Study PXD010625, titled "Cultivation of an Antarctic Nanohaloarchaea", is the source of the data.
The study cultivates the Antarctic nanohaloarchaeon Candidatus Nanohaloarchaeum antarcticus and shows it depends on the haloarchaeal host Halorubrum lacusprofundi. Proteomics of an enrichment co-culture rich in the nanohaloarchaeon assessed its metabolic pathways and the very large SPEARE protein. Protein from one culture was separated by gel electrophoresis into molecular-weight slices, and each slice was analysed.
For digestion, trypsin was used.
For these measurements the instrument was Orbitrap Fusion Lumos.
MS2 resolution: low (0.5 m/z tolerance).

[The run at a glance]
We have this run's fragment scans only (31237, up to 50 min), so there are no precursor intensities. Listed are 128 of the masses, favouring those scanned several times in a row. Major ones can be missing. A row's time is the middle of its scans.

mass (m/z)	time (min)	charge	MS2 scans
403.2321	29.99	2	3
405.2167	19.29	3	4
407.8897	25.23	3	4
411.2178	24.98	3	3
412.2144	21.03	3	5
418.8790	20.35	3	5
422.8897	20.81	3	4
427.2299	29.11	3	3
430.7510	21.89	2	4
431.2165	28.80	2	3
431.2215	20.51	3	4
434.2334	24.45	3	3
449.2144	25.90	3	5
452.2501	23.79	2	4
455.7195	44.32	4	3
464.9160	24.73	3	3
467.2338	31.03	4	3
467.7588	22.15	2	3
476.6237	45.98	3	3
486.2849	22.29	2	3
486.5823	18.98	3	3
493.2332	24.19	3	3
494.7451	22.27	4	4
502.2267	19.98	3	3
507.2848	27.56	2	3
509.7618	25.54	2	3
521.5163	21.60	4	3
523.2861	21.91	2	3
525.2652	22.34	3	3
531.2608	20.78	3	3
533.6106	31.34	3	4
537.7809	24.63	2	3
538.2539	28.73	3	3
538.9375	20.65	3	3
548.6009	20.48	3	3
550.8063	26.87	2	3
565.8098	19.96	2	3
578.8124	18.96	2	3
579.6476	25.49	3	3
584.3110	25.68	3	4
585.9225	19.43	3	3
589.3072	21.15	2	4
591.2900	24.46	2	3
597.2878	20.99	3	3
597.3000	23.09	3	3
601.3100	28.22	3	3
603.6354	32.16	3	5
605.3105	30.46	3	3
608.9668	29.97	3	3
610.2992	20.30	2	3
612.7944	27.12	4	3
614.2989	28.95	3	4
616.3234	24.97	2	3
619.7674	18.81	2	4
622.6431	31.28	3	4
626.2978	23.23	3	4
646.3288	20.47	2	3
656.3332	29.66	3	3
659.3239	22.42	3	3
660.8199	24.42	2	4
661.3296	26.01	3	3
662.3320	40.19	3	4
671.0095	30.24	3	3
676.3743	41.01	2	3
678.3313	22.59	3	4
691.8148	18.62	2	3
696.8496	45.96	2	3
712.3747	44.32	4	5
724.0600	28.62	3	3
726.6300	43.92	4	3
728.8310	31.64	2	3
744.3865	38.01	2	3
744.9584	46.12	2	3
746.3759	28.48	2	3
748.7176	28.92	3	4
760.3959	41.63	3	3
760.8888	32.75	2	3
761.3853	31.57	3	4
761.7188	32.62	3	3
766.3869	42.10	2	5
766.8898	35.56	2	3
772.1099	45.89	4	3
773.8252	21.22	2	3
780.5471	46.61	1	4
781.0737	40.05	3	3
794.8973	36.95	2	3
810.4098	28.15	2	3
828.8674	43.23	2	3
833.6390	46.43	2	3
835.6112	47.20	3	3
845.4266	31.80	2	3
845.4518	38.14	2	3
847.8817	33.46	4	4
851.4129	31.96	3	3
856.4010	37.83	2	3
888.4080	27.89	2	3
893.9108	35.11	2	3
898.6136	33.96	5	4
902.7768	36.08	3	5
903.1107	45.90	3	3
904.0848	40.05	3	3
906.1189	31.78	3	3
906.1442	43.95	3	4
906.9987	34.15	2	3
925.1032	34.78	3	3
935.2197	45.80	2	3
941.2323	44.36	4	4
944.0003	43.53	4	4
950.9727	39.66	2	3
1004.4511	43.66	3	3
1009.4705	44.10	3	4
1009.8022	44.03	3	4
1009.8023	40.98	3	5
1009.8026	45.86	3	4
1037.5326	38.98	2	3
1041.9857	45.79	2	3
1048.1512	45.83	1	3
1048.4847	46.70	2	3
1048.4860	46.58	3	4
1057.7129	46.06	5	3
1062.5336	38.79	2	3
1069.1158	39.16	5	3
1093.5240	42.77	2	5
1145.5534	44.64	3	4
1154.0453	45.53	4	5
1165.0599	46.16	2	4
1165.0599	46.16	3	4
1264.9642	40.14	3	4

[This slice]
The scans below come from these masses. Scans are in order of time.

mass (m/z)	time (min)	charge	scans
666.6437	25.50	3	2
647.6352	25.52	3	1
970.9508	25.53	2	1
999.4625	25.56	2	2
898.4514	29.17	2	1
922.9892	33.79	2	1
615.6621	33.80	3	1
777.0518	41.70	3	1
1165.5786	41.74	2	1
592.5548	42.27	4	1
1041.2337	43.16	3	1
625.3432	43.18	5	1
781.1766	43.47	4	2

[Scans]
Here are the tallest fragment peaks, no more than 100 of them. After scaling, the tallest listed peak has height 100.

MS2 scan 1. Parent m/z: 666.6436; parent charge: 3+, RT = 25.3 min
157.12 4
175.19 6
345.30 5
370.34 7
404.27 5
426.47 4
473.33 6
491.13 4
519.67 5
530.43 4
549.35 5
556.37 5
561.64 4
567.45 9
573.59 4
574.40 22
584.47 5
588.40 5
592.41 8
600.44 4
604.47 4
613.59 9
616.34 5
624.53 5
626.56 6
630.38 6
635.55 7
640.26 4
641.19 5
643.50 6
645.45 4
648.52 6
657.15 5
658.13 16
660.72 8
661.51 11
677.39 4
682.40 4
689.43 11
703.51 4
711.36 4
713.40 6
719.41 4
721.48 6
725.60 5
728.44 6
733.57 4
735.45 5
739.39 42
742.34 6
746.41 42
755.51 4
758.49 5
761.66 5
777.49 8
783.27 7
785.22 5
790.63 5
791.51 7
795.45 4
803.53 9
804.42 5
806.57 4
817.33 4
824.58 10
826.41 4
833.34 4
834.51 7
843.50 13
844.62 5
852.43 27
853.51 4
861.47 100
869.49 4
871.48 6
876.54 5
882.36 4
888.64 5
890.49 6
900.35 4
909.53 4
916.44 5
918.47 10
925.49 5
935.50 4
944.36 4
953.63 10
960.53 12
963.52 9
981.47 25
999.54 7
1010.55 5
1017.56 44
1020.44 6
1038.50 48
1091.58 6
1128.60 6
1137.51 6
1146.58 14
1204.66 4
Peak labels:
* 175.19 = y1 +R
* 345.30 = y3 +AV
* 473.33 = y4 +Q
* 574.40 = y5 +T
* 689.43 = y6 +D
* 746.41 = y7 +G
* 861.47 = y8 +D
* 960.53 = y9 +V
* 1017.56 = y10 +G
* 1146.58 = y11 +E
* 630.38 = y12^2 +L
* 824.58 = y15^2 +TDD(+57.02)
* 567.45 = b5
* 739.39 = b6 +D(+57.02)
* 852.43 = b7 +L
* 981.47 = b8 +E
* 1038.50 = b9 +G
* 1137.51 = b10 +V
* 157.12 = y1-18
* 556.37 = y5-18
* 728.44 = y7-18
* 843.50 = y8-18
* 549.35 = b5-18
* 963.52 = b8-18
* 844.62 = y8-18+i
* 853.51 = b7+i
Proposed peptide: VHNTDD(+57.02)LEGVDGDTQAVR
Posterior probability: 0.30
Alternatives: VH(+57.02)NTDDLEGVDGDTQAVR 0.20; (+57.02)-VHNTDDLEGVDGDTQAVR 0.15; VHNTD(+57.02)DLEGVDGDTQAVR 0.10
Positional isomers that this scan does not fully resolve.

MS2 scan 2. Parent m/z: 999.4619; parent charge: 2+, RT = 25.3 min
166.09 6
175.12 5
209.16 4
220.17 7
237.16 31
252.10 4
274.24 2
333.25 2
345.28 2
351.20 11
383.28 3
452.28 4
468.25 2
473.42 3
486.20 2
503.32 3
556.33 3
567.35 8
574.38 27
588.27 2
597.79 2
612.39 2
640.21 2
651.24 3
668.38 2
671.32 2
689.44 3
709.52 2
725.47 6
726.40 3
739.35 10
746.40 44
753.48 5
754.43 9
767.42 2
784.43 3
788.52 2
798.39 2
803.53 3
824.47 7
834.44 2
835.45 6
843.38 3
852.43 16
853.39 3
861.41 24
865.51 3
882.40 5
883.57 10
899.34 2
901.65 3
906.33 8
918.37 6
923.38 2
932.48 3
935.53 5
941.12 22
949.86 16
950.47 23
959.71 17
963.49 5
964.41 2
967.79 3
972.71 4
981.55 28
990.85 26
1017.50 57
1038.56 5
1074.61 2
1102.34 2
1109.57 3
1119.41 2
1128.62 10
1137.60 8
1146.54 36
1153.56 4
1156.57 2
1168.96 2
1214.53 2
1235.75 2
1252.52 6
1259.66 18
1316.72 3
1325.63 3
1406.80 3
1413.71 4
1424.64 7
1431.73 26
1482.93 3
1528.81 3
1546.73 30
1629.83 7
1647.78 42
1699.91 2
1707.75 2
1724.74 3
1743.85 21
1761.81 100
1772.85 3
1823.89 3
Peak labels:
* 175.12 = y1 +R
* 274.24 = y2 +V
* 345.28 = y3 +A
* 473.42 = y4 +Q
* 574.38 = y5 +T
* 689.44 = y6 +D
* 746.40 = y7 +G
* 861.41 = y8 +D
* 1017.50 = y10 +GV
* 1146.54 = y11 +E
* 1259.66 = y12 +L
* 1431.73 = y13 +D(+57.02)
* 1546.73 = y14 +D
* 1647.78 = y15 +T
* 1761.81 = y16 +N
* 949.86 = y17^2 +H
* 237.16 = b2 +VH
* 351.20 = b3 +N
* 452.28 = b4 +T
* 567.35 = b5 +D
* 739.35 = b6 +D(+57.02)
* 852.43 = b7 +L
* 981.55 = b8 +E
* 1038.56 = b9 +G
* 1137.60 = b10 +V
* 1252.52 = b11 +D
* 1424.64 = b13 +GD
* 1724.74 = b16 +TQA
* 1823.89 = b17 +V
* 556.33 = y5-18
* 671.32 = y6-18
* 843.38 = y8-18
* 1128.62 = y11-18
* 1413.71 = y13-18
* 1528.81 = y14-18
* 1629.83 = y15-18
* 1743.85 = y16-18
* 941.12 = y17-18^2
* 220.17 = b2-17
* 333.25 = b3-18
* 834.44 = b7-18
* 835.45 = b7-17
* 963.49 = b8-18
* 754.43 = b14-18^2
* 1707.75 = b16-17
* 209.16 = a2
* 1109.57 = a10
* 853.39 = b7+i
Proposed peptide: VHNTDD(+57.02)LEGVDGDTQAVR
Posterior probability: 0.90
Alternatives: -

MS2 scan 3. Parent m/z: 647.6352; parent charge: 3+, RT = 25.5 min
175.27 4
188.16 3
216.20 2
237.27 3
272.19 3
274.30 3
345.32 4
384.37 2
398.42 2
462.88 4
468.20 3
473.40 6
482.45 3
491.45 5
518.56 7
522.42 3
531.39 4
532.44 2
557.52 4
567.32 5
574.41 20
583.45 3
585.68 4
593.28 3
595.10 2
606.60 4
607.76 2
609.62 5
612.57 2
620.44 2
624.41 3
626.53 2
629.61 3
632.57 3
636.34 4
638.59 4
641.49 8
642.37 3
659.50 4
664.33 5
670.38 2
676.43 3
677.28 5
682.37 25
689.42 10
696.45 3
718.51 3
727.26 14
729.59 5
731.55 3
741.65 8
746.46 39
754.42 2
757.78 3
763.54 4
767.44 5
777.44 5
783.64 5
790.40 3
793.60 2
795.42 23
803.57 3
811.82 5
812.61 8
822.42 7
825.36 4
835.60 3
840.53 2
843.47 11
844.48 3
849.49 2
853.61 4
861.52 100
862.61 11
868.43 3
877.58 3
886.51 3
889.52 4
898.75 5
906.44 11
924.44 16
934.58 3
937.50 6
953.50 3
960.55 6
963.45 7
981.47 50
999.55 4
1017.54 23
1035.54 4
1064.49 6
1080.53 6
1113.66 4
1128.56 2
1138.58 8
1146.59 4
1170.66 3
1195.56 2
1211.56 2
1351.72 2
Relative to scan 2, the neutral mass is about 57.03 Da lighter. Shared peaks include that scan's y3, y4, y5, y6, y7, y8, y10 and y11. Moved by the same mass: that scan's b6 to 682.37, b7 to 795.42, b8 to 924.44, b9 to 981.47, b10 to 1080.53.
Peak labels:
* 175.27 = y1 +R
* 274.30 = y2 +V
* 345.32 = y3 +A
* 473.40 = y4 +Q
* 574.41 = y5 +T
* 689.42 = y6 +D
* 746.46 = y7 +G
* 861.52 = y8 +D
* 960.55 = y9 +V
* 1017.54 = y10 +G
* 1146.59 = y11 +E
* 567.32 = b5
* 682.37 = b6 +D
* 795.42 = b7 +L
* 924.44 = b8 +E
* 981.47 = b9 +G
* 1080.53 = b10 +V
* 1195.56 = b11 +D
* 843.47 = y8-18
* 664.33 = b6-18
* 777.44 = b7-18
* 906.44 = b8-18
* 963.45 = b9-18
* 862.61 = y8+i
Proposed peptide: VHNTDDLEGVDGDTQAVR
Posterior probability: 0.99
Alternatives: -

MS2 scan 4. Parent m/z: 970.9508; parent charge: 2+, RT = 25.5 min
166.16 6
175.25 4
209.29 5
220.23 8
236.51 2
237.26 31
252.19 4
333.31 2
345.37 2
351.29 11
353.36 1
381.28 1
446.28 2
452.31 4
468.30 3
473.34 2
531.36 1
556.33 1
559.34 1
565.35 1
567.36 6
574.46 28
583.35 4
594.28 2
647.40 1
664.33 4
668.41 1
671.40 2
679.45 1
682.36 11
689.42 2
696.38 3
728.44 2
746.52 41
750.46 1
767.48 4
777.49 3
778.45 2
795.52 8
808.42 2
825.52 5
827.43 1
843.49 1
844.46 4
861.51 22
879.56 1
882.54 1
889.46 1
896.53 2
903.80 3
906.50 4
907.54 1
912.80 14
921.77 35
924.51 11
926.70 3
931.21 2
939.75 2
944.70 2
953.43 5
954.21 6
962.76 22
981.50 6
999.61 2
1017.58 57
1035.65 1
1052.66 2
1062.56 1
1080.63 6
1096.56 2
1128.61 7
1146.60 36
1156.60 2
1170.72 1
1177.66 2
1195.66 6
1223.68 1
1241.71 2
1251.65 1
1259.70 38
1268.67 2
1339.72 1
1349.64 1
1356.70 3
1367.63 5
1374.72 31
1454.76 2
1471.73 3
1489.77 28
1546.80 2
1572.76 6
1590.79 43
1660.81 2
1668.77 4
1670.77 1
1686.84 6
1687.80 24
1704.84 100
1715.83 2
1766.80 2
The same neutral mass as scan 3, in a different charge state and at about the same time. Recurring here: that scan's y3, y4, y5, y6, y7, y8, y10 and y11.
Peak labels:
* 175.25 = y1 +R
* 345.37 = y3 +AV
* 473.34 = y4 +Q
* 574.46 = y5 +T
* 689.42 = y6 +D
* 746.52 = y7 +G
* 861.51 = y8 +D
* 1017.58 = y10 +GV
* 1146.60 = y11 +E
* 1259.70 = y12 +L
* 1374.72 = y13 +D
* 1489.77 = y14 +D
* 1590.79 = y15 +T
* 1704.84 = y16 +N
* 921.77 = y17^2 +H
* 237.26 = b2 +VH
* 351.29 = b3 +N
* 452.31 = b4 +T
* 567.36 = b5 +D
* 682.36 = b6 +D
* 795.52 = b7 +L
* 924.51 = b8 +E
* 981.50 = b9 +G
* 1080.63 = b10 +V
* 1195.66 = b11 +D
* 1367.63 = b13 +GD
* 1766.80 = b17
* 671.40 = y6-18
* 844.46 = y8-17
* 999.61 = y10-18
* 1128.61 = y11-18
* 1356.70 = y13-18
* 1471.73 = y14-18
* 1572.76 = y15-18
* 1686.84 = y16-18
* 1687.80 = y16-17
* 912.80 = y17-18^2
* 220.23 = b2-17
* 664.33 = b6-18
* 777.49 = b7-18
* 906.50 = b8-18
* 209.29 = a2
* 767.48 = a7
* 896.53 = a8
* 953.43 = a9
* 1052.66 = a10
* 962.76 = precursor-17^2
Proposed peptide: VHNTDDLEGVDGDTQAVR
Posterior probability: 0.99
Alternatives: -

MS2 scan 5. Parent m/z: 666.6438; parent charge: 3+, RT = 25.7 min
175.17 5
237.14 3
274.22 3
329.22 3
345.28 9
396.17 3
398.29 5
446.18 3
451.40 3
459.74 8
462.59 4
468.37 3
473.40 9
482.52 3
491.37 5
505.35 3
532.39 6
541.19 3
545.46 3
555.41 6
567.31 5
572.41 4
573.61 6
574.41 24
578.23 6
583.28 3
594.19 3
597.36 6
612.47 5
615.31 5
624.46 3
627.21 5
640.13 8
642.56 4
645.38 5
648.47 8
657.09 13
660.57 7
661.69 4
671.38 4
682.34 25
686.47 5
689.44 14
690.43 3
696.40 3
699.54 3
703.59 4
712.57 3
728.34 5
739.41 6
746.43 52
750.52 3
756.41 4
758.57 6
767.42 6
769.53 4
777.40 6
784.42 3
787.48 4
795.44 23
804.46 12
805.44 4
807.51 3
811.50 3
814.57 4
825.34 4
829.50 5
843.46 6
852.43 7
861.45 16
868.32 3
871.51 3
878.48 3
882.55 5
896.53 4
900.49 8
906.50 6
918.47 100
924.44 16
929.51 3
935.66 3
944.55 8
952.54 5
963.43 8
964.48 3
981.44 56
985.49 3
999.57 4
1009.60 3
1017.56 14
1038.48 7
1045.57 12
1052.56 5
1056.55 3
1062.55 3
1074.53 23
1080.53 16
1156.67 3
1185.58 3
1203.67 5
Same neutral mass as scan 2, in a different charge state and at about the same time. A modification may sit on another residue here, which would move the fragments between the two sites. Shared peaks include that scan's b5, y1, y2, y3, y4, y5, y6 and y7.
Peak labels:
* 175.17 = y1 +R
* 274.22 = y2 +V
* 345.28 = y3 +A
* 473.40 = y4 +Q
* 574.41 = y5 +T
* 689.44 = y6 +D
* 746.43 = y7 +G
* 918.47 = y8 +D(+57.02)
* 1017.56 = y9 +V
* 1074.53 = y10 +G
* 1203.67 = y11 +E
* 237.14 = b2 +VH
* 567.31 = b5 +NTD
* 682.34 = b6 +D
* 795.44 = b7 +L
* 924.44 = b8 +E
* 981.44 = b9 +G
* 1080.53 = b10 +V
* 671.38 = y6-18
* 900.49 = y8-18
* 777.40 = b7-18
* 963.43 = b9-18
* 1062.55 = b10-18
* 690.43 = y6+i
Proposed peptide: VHNTDDLEGVD(+57.02)GDTQAVR
Posterior probability: 0.90
Alternatives: -

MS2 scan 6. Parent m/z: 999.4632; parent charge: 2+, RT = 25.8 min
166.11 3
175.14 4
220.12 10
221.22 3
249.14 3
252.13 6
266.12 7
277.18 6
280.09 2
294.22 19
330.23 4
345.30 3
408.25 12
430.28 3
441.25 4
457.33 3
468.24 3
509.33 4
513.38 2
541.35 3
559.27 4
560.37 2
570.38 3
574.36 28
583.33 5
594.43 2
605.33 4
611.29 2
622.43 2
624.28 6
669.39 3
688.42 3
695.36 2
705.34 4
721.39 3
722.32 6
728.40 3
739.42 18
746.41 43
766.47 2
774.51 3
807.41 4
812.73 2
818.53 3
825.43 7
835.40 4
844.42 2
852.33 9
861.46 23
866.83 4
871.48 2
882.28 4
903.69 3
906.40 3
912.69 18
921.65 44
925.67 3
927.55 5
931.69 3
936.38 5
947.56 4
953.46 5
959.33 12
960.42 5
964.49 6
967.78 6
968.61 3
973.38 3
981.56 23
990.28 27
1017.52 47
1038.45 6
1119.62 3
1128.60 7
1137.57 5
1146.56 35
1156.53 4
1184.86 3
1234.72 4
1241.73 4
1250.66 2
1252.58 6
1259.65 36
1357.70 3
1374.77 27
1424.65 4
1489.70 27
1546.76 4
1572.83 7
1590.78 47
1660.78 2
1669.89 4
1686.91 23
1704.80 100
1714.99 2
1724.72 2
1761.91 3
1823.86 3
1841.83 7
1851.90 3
The same neutral mass as scan 5, in a different charge state and at about the same time. A modification may sit on another residue here, which would move the fragments between the two sites. The peaks in common include scan 5's y1, y3, y5 and y7.
Peak labels:
* 175.14 = y1 +R
* 345.30 = y3 +AV
* 574.36 = y5 +TQ
* 746.41 = y7 +GD
* 861.46 = y8 +D
* 1017.52 = y10 +GV
* 1146.56 = y11 +E
* 1259.65 = y12 +L
* 1374.77 = y13 +D
* 1489.70 = y14 +D
* 1590.78 = y15 +T
* 1704.80 = y16 +N
* 1841.83 = y17 +H
* 921.65 = y17^2
* 294.22 = b2 +(+57.02)-VH
* 408.25 = b3 +N
* 624.28 = b5 +TD
* 739.42 = b6 +D
* 852.33 = b7 +L
* 981.56 = b8 +E
* 1038.45 = b9 +G
* 1137.57 = b10 +V
* 1252.58 = b11 +D
* 1424.65 = b13 +GD
* 1724.72 = b16 +TQA
* 728.40 = y7-18
* 1128.60 = y11-18
* 1241.73 = y12-18
* 1357.70 = y13-17
* 1572.83 = y15-18
* 1686.91 = y16-18
* 721.39 = b6-18
* 722.32 = b6-17
* 835.40 = b7-17
* 964.49 = b8-17
* 1119.62 = b10-18
* 266.12 = a2
* 953.46 = a8
* 912.69 = b17^2 or y17-18^2
* 990.28 = precursor-18^2
Proposed peptide: (+57.02)-VHNTDDLEGVDGDTQAVR
Posterior probability: 0.80
Alternatives: VH(+57.02)NTDDLEGVDGDTQAVR 0.05
Positional isomers that this scan does not fully resolve.

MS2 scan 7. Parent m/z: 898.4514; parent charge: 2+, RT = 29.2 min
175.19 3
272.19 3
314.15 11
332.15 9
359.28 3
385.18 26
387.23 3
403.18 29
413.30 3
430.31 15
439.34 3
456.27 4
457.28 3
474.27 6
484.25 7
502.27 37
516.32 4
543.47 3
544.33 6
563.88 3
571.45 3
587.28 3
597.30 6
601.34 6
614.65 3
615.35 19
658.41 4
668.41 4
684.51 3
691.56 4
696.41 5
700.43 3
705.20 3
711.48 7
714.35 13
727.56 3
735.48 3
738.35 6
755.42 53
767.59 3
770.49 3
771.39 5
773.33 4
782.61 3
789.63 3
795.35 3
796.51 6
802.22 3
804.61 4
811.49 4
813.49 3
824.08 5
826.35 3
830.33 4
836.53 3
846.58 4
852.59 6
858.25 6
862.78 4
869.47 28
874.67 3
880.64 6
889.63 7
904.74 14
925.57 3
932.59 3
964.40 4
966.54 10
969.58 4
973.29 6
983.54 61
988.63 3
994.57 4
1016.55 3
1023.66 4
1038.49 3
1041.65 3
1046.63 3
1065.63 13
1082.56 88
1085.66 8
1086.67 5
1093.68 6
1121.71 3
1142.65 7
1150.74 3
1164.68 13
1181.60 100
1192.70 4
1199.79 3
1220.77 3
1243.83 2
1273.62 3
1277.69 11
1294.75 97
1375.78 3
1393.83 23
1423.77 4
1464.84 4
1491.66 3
Peak labels:
* 175.19 = y1 +R
* 430.31 = y4 +PTG
* 544.33 = y5 +N
* 658.41 = y6 +N
* 755.42 = y7 +P
* 869.47 = y8 +N
* 983.54 = y9 +N
* 1082.56 = y10 +V
* 1181.60 = y11 +V
* 1294.75 = y12 +I
* 1393.83 = y13 +V
* 1464.84 = y14 +A
* 332.15 = b3 +DDT
* 403.18 = b4 +A
* 502.27 = b5 +V
* 615.35 = b6 +I
* 714.35 = b7 +V
* 813.49 = b8 +V
* 1041.65 = b10 +NN
* 413.30 = y4-17
* 738.35 = y7-17
* 966.54 = y9-17
* 1065.63 = y10-17
* 1164.68 = y11-17
* 1277.69 = y12-17
* 1375.78 = y13-18
* 314.15 = b3-18
* 385.18 = b4-18
* 484.25 = b5-18
* 597.30 = b6-18
* 696.41 = b7-18
* 474.27 = a5
* 587.28 = a6
Proposed peptide: DDTAVIVVNNPNNPTGR
Posterior probability: 0.99
Alternatives: -

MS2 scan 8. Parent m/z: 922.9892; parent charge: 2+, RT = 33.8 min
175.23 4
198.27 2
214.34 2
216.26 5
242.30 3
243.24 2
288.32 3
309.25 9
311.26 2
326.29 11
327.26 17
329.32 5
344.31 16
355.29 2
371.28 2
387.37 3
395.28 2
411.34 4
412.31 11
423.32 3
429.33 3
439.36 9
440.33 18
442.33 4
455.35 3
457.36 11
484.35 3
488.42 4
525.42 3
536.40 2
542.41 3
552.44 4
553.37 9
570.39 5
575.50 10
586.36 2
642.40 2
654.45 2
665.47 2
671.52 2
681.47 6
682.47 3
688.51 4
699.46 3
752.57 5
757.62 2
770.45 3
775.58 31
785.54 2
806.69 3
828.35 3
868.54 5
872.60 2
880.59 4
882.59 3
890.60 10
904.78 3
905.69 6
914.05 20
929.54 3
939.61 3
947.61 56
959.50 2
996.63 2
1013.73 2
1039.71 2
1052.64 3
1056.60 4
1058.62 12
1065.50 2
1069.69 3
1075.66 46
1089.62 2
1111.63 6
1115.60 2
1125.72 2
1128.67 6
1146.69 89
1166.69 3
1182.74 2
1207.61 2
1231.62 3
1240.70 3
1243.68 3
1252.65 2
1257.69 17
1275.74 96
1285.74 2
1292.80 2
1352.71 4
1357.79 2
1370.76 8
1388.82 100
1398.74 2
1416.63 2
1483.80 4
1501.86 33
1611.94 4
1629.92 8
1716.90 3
Peak labels:
* 175.23 = y1 +R
* 288.32 = y2 +L
* 387.37 = y3 +V
* 488.42 = y4 +T
* 575.50 = y5 +S
* 688.51 = y6 +I
* 775.58 = y7 +S
* 890.60 = y8 +D
* 947.61 = y9 +G
* 1075.66 = y10 +Q
* 1146.69 = y11 +A
* 1275.74 = y12 +E
* 1388.82 = y13 +L
* 1501.86 = y14 +I
* 1629.92 = y15 +Q
* 1716.90 = y16 +S
* 216.26 = b2 +QS
* 344.31 = b3 +Q
* 457.36 = b4 +I
* 570.39 = b5 +L
* 699.46 = b6 +E
* 770.45 = b7 +A
* 1357.79 = b13
* 757.62 = y7-18
* 872.60 = y8-18
* 929.54 = y9-18
* 1058.62 = y10-17
* 1128.67 = y11-18
* 1257.69 = y12-18
* 1370.76 = y13-18
* 1483.80 = y14-18
* 1611.94 = y15-18
* 198.27 = b2-18
* 326.29 = b3-18
* 327.26 = b3-17
* 439.36 = b4-18
* 440.33 = b4-17
* 552.44 = b5-18
* 553.37 = b5-17
* 681.47 = b6-18
* 752.57 = b7-18
* 880.59 = b8-18
* 1052.64 = b10-18
* 1252.65 = b12-18
* 429.33 = a4
* 542.41 = a5
* 914.05 = precursor-18^2
Proposed peptide: QSQILEAQGDSISTVLR
Posterior probability: 0.99
Alternatives: -

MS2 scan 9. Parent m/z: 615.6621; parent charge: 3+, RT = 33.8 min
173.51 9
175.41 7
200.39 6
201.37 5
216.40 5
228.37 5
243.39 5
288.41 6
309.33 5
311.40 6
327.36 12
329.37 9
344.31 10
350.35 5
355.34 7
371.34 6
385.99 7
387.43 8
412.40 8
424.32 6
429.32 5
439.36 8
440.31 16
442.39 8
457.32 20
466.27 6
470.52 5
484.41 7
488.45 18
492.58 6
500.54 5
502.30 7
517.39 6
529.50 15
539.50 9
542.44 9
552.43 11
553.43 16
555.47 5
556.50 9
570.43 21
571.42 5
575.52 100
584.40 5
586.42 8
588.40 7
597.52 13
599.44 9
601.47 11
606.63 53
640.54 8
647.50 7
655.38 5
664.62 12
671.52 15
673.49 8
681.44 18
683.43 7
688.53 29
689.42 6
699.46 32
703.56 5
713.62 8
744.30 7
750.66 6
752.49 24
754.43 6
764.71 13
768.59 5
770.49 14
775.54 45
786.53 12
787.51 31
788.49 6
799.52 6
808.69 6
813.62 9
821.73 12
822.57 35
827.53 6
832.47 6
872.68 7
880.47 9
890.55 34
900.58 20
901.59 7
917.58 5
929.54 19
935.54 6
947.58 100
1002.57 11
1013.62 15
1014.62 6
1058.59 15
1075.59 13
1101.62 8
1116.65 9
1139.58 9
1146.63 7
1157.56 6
The same neutral mass as scan 8, at another charge and at about the same time. Recurring here: scan 8's y4, y5, y6, y7, y8, y9, y10 and y11.
Peak labels:
* 387.43 = y3 +VLR
* 488.45 = y4 +T
* 575.52 = y5 +S
* 688.53 = y6 +I
* 775.54 = y7 +S
* 890.55 = y8 +D
* 947.58 = y9 +G
* 1075.59 = y10 +Q
* 1146.63 = y11 +A
* 344.31 = b3 +QSQ
* 457.32 = b4 +I
* 570.43 = b5 +L
* 699.46 = b6 +E
* 770.49 = b7 +A
* 1157.56 = b11
* 929.54 = y9-18
* 1058.59 = y10-17
* 529.50 = y10-18^2
* 439.36 = b4-18
* 440.31 = b4-17
* 552.43 = b5-18
* 553.43 = b5-17
* 681.44 = b6-18
* 752.49 = b7-18
* 1139.58 = b11-18
* 542.44 = a5
* 571.42 = b5+i
* 689.42 = y6+i
Proposed peptide: QSQILEAQGDSISTVLR
Posterior probability: 0.99
Alternatives: -

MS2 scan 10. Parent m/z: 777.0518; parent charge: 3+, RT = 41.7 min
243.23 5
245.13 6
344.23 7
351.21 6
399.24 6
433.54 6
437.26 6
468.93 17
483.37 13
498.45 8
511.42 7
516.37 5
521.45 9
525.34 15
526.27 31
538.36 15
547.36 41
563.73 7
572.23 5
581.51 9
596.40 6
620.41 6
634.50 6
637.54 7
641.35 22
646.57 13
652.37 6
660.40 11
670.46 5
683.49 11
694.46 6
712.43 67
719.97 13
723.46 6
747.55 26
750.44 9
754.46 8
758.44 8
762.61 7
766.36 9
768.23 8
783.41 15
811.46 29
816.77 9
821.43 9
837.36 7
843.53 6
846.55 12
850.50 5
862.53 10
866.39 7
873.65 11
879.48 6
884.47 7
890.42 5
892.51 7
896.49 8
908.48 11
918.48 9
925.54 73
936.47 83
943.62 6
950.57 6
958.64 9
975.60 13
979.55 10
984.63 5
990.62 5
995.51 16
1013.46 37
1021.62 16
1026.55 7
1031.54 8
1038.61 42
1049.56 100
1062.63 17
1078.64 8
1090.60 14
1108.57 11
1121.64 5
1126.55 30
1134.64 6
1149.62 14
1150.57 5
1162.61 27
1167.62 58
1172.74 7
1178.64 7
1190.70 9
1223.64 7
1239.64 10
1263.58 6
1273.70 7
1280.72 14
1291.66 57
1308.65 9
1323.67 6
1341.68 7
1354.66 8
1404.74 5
Peak labels:
* 526.27 = y4
* 641.35 = y5 +D
* 712.43 = y6 +A
* 811.46 = y7 +V
* 925.54 = y8 +N
* 1038.61 = y9 +I
* 1167.62 = y10 +E
* 1280.72 = y11 +I
* 896.49 = y16^2
* 437.26 = b4
* 538.36 = b5 +T
* 750.44 = b7 +PD
* 821.43 = b8 +A
* 936.47 = b9 +D
* 468.93 = b9^2
* 525.34 = b10^2 +L
* 1162.61 = b11 +I
* 1291.66 = b12 +E
* 646.57 = b12^2
* 1404.74 = b13 +I
* 1149.62 = y10-18
* 918.48 = b9-18
* 1031.54 = b10-18
* 1273.70 = b12-18
* 908.48 = y8-17 or a9
* 1049.56 = b10 or b19^2
Proposed peptide: VAHETPDADLIEINVADFFGR
Posterior probability: 0.99
Alternatives: -

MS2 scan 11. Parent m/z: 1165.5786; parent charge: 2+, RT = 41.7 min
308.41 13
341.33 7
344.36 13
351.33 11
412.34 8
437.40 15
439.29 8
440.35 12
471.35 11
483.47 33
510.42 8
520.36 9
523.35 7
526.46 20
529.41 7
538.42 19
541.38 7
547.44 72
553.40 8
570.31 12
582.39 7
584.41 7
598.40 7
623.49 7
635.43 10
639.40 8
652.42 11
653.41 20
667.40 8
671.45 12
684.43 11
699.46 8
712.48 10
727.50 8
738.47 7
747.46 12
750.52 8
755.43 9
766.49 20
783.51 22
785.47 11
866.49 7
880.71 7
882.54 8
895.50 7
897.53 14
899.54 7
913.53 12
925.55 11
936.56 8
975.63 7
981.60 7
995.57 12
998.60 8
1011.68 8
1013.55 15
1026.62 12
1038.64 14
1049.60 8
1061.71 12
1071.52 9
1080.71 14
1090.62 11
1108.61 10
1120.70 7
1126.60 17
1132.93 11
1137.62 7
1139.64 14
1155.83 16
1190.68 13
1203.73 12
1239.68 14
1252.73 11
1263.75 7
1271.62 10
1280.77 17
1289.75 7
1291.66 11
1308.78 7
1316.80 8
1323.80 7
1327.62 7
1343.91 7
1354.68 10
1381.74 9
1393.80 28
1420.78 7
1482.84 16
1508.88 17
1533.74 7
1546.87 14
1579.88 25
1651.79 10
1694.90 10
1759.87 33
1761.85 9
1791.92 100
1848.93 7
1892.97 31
Peak labels:
* 526.46 = y4
* 712.48 = y6 +AD
* 925.55 = y8 +NV
* 1038.64 = y9 +I
* 584.41 = y10^2 +E
* 1280.77 = y11 +I
* 1393.80 = y12 +L
* 1508.88 = y13 +D
* 1579.88 = y14 +A
* 1694.90 = y15 +D
* 1791.92 = y16 +P
* 1892.97 = y17 +T
* 1011.68 = y18^2 +E
* 308.41 = b3 +VAH
* 437.40 = b4 +E
* 538.42 = b5 +T
* 635.43 = b6 +P
* 750.52 = b7 +D
* 936.56 = b9 +AD
* 1049.60 = b10 +L
* 1291.66 = b12 +IE
* 623.49 = y5-18
* 520.36 = b5-18
* 510.42 = a5
Proposed peptide: VAHETPDADLIEINVADFFGR selected as M+1
Posterior probability: 0.99
Alternatives: -

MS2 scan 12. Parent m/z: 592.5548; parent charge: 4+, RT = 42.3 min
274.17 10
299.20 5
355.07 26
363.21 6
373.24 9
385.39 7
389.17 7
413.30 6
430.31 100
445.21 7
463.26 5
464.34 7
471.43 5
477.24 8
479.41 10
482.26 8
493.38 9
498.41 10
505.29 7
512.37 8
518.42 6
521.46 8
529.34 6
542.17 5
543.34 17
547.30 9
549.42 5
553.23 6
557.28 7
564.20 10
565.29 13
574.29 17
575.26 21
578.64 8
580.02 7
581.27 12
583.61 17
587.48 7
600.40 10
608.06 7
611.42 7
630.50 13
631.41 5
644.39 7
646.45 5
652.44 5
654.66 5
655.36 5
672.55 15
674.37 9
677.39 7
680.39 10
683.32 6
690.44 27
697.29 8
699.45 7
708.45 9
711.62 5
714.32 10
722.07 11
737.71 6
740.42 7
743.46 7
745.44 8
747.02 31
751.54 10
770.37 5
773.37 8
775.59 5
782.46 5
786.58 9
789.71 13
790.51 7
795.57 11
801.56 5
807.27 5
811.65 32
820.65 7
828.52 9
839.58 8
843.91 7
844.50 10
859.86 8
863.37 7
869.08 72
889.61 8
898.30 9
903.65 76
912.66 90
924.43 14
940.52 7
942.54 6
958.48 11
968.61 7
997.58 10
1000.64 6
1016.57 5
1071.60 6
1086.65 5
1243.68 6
Peak labels:
* 274.17 = y2 +VR
* 373.24 = y3 +V
* 430.31 = y4 +G
* 543.34 = y5 +L
* 630.50 = y6 +S
* 745.44 = y7 +D
* 608.06 = y11^2
* 672.55 = y12^2 +E
* 722.07 = y13^2 +V
* 786.58 = y14^2 +E
* 751.54 = y20^3
* 482.26 = b5
* 581.27 = b6 +V
* 680.39 = b7 +V
* 924.43 = b9 +DE
* 512.37 = b10^2 +V
* 690.44 = b13^2 +ERA
* 747.02 = b14^2 +I
* 498.41 = b14^3
* 811.65 = b15^2 +E
* 869.08 = b16^2 +D
* 912.66 = b17^2 +S
* 997.58 = b19^2 +LG
* 413.30 = y4-17
* 903.65 = b17-18^2
* 631.41 = y6+i
Proposed peptide: GGTEHVVDEVERAIEDSLGVVR selected as M+1
Posterior probability: 0.99
Alternatives: -

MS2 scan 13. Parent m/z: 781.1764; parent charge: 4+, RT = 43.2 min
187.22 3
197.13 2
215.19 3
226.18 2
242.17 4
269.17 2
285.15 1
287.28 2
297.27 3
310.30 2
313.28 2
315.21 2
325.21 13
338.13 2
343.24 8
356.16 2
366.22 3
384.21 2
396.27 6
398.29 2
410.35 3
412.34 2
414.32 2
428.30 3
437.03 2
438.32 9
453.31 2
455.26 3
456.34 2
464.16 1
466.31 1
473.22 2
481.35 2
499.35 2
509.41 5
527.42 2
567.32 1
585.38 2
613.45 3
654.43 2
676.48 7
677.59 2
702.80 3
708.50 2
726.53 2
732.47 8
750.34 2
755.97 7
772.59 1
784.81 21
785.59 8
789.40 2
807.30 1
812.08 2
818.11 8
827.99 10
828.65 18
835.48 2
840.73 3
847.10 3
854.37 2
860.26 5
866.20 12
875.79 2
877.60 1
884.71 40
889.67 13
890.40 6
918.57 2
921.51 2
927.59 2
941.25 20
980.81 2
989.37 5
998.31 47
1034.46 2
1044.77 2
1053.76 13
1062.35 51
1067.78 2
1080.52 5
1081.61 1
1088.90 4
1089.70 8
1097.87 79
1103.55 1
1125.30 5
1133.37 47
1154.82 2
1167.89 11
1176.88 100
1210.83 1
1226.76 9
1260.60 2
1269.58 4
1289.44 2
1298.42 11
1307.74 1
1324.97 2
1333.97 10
Peak labels:
* 613.45 = y10^2
* 827.99 = y14^2
* 884.71 = y15^2 +I
* 941.25 = y16^2 +L
* 998.31 = y17^2 +N
* 1062.35 = y18^2 +Q
* 1097.87 = y19^2 +A
* 1133.37 = y20^2 +A
* 1176.88 = y21^2 +S
* 1269.58 = y23^2 +SV
* 1298.42 = y24^2 +G
* 866.20 = y24^3
* 1333.97 = y25^2 +A
* 889.67 = y25^3
* 242.17 = b3 +GAL
* 343.24 = b4 +T
* 527.42 = b6 +IA
* 828.65 = b18^2
* 1167.89 = y21-18^2
* 325.21 = b4-18
* 438.32 = b5-18
* 509.41 = b6-18
* 784.81 = y21^3 or y13^2
Proposed peptide: GALTIAGSVSAAQNLISTLKAETSLYETRR
Posterior probability: 0.99
Alternatives: -

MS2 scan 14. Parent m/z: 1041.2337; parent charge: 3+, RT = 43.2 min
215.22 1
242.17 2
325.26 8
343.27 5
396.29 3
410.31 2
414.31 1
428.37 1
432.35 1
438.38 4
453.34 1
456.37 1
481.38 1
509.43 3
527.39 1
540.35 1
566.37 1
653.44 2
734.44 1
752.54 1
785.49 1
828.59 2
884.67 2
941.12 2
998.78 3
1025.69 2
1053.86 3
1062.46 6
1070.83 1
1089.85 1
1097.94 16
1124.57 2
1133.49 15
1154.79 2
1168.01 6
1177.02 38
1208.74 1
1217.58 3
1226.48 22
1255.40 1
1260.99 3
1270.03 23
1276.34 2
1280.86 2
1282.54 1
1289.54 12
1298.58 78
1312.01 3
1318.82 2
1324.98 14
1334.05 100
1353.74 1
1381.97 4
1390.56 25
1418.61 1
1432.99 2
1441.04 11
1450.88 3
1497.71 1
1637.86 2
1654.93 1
The same neutral mass as scan 13, at another charge and at about the same time. Shared peaks include scan 13's y15^2, y18^2, y19^2, y20^2, y21^2, y23^2, y24^2 and y25^2.
Peak labels:
* 884.67 = y15^2
* 1062.46 = y18^2 +QNL
* 1097.94 = y19^2 +A
* 1133.49 = y20^2 +A
* 1177.02 = y21^2 +S
* 1226.48 = y22^2 +V
* 1270.03 = y23^2 +S
* 1298.58 = y24^2 +G
* 1334.05 = y25^2 +A
* 1390.56 = y26^2 +I
* 1441.04 = y27^2 +T
* 343.27 = b4
* 828.59 = b18^2
* 1324.98 = y25-18^2
* 325.26 = b4-18
* 438.38 = b5-18
* 509.43 = b6-18
* 1450.88 = b16-17
* 1289.54 = y24-18^2 or y24-17^2
Proposed peptide: GALTIAGSVSAAQNLISTLKAETSLYETRR
Posterior probability: 0.99
Alternatives: -

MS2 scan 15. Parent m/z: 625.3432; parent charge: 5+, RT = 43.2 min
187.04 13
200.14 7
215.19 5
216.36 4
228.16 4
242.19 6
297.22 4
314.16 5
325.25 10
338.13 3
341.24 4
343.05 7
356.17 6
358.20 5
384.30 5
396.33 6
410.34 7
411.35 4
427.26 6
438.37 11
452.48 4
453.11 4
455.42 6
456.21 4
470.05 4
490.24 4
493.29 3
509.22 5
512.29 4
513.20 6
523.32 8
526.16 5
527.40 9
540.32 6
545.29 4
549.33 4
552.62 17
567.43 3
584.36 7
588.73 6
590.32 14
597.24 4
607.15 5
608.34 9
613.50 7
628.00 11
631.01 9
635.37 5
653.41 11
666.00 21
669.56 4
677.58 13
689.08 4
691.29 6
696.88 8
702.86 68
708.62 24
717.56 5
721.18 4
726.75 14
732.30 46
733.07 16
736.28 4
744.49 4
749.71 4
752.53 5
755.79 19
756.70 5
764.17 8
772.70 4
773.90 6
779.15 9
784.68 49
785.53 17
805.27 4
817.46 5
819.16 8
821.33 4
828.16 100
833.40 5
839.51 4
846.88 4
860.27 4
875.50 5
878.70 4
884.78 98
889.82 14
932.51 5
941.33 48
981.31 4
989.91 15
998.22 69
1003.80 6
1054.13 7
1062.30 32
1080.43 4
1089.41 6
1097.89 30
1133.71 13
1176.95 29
Peak labels:
* 884.78 = y15^2
* 590.32 = y15^3
* 941.33 = y16^2 +L
* 628.00 = y16^3
* 998.22 = y17^2 +N
* 666.00 = y17^3
* 1062.30 = y18^2 +Q
* 708.62 = y18^3
* 1097.89 = y19^2 +A
* 732.30 = y19^3
* 755.79 = y20^3 +A
* 1176.95 = y21^2 +S
* 889.82 = y25^3
* 242.19 = b3 +GAL
* 527.40 = b6 +TIA
* 584.36 = b7 +G
* 325.25 = b4-18
* 438.37 = b5-18
* 653.41 = b8-18
* 677.58 = y11^2 or b15^2
* 784.68 = y13^2 or y21^3
* 828.16 = y14^2 or b18^2
Proposed peptide: GALTIAGSVSAAQNLISTLKAETSLYETRR selected as M+1
Posterior probability: 0.95
Alternatives: -

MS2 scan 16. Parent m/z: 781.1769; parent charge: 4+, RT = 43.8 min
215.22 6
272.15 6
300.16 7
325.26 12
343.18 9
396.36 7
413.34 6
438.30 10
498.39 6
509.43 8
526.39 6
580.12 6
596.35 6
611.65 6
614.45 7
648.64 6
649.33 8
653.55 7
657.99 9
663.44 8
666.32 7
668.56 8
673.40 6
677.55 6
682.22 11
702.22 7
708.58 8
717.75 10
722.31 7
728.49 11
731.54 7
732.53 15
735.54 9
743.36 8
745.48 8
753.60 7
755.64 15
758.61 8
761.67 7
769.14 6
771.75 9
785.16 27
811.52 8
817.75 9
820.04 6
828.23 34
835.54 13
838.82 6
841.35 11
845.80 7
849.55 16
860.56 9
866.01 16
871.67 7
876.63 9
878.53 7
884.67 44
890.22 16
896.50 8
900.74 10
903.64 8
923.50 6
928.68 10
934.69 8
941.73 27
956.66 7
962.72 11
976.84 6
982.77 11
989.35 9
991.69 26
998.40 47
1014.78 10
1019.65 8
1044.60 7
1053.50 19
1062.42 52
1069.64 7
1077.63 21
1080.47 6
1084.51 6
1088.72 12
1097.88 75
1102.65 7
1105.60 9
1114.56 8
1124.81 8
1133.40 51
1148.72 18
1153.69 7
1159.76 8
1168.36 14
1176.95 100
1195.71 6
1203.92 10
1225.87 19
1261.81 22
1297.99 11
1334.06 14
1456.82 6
The same neutral mass as scan 14, in a different charge state. Recurring here: that scan's b4, y15^2, y18^2, y19^2, y20^2, y21^2 and y25^2.
Peak labels:
* 884.67 = y15^2
* 998.40 = y17^2 +NL
* 1062.42 = y18^2 +Q
* 708.58 = y18^3
* 1097.88 = y19^2 +A
* 1133.40 = y20^2 +A
* 1176.95 = y21^2 +S
* 866.01 = y24^3 +GSV
* 1334.06 = y25^2 +A
* 343.18 = b4
* 928.68 = b11
* 1088.72 = y19-18^2
* 325.26 = b4-18
* 438.30 = b5-18
* 828.23 = y14^2 or b18^2
* 1225.87 = y10 or y22^2
Proposed peptide: GALTIAGSVSAAQNLISTLKAETSLYETRR
Posterior probability: 0.90
Alternatives: -

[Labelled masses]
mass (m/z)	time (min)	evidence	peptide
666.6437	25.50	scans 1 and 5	VHNTDDLEGVD(+57.02)GDTQAVR
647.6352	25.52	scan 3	VHNTDDLEGVDGDTQAVR
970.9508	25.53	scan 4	VHNTDDLEGVDGDTQAVR
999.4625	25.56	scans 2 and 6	VHNTDD(+57.02)LEGVDGDTQAVR
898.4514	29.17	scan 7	DDTAVIVVNNPNNPTGR
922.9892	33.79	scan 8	QSQILEAQGDSISTVLR
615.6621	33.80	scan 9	QSQILEAQGDSISTVLR
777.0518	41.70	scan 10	VAHETPDADLIEINVADFFGR
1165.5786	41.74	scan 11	VAHETPDADLIEINVADFFGR selected as M+1
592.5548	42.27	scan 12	GGTEHVVDEVERAIEDSLGVVR selected as M+1
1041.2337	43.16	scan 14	GALTIAGSVSAAQNLISTLKAETSLYETRR
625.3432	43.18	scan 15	GALTIAGSVSAAQNLISTLKAETSLYETRR selected as M+1
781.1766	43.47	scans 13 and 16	GALTIAGSVSAAQNLISTLKAETSLYETRR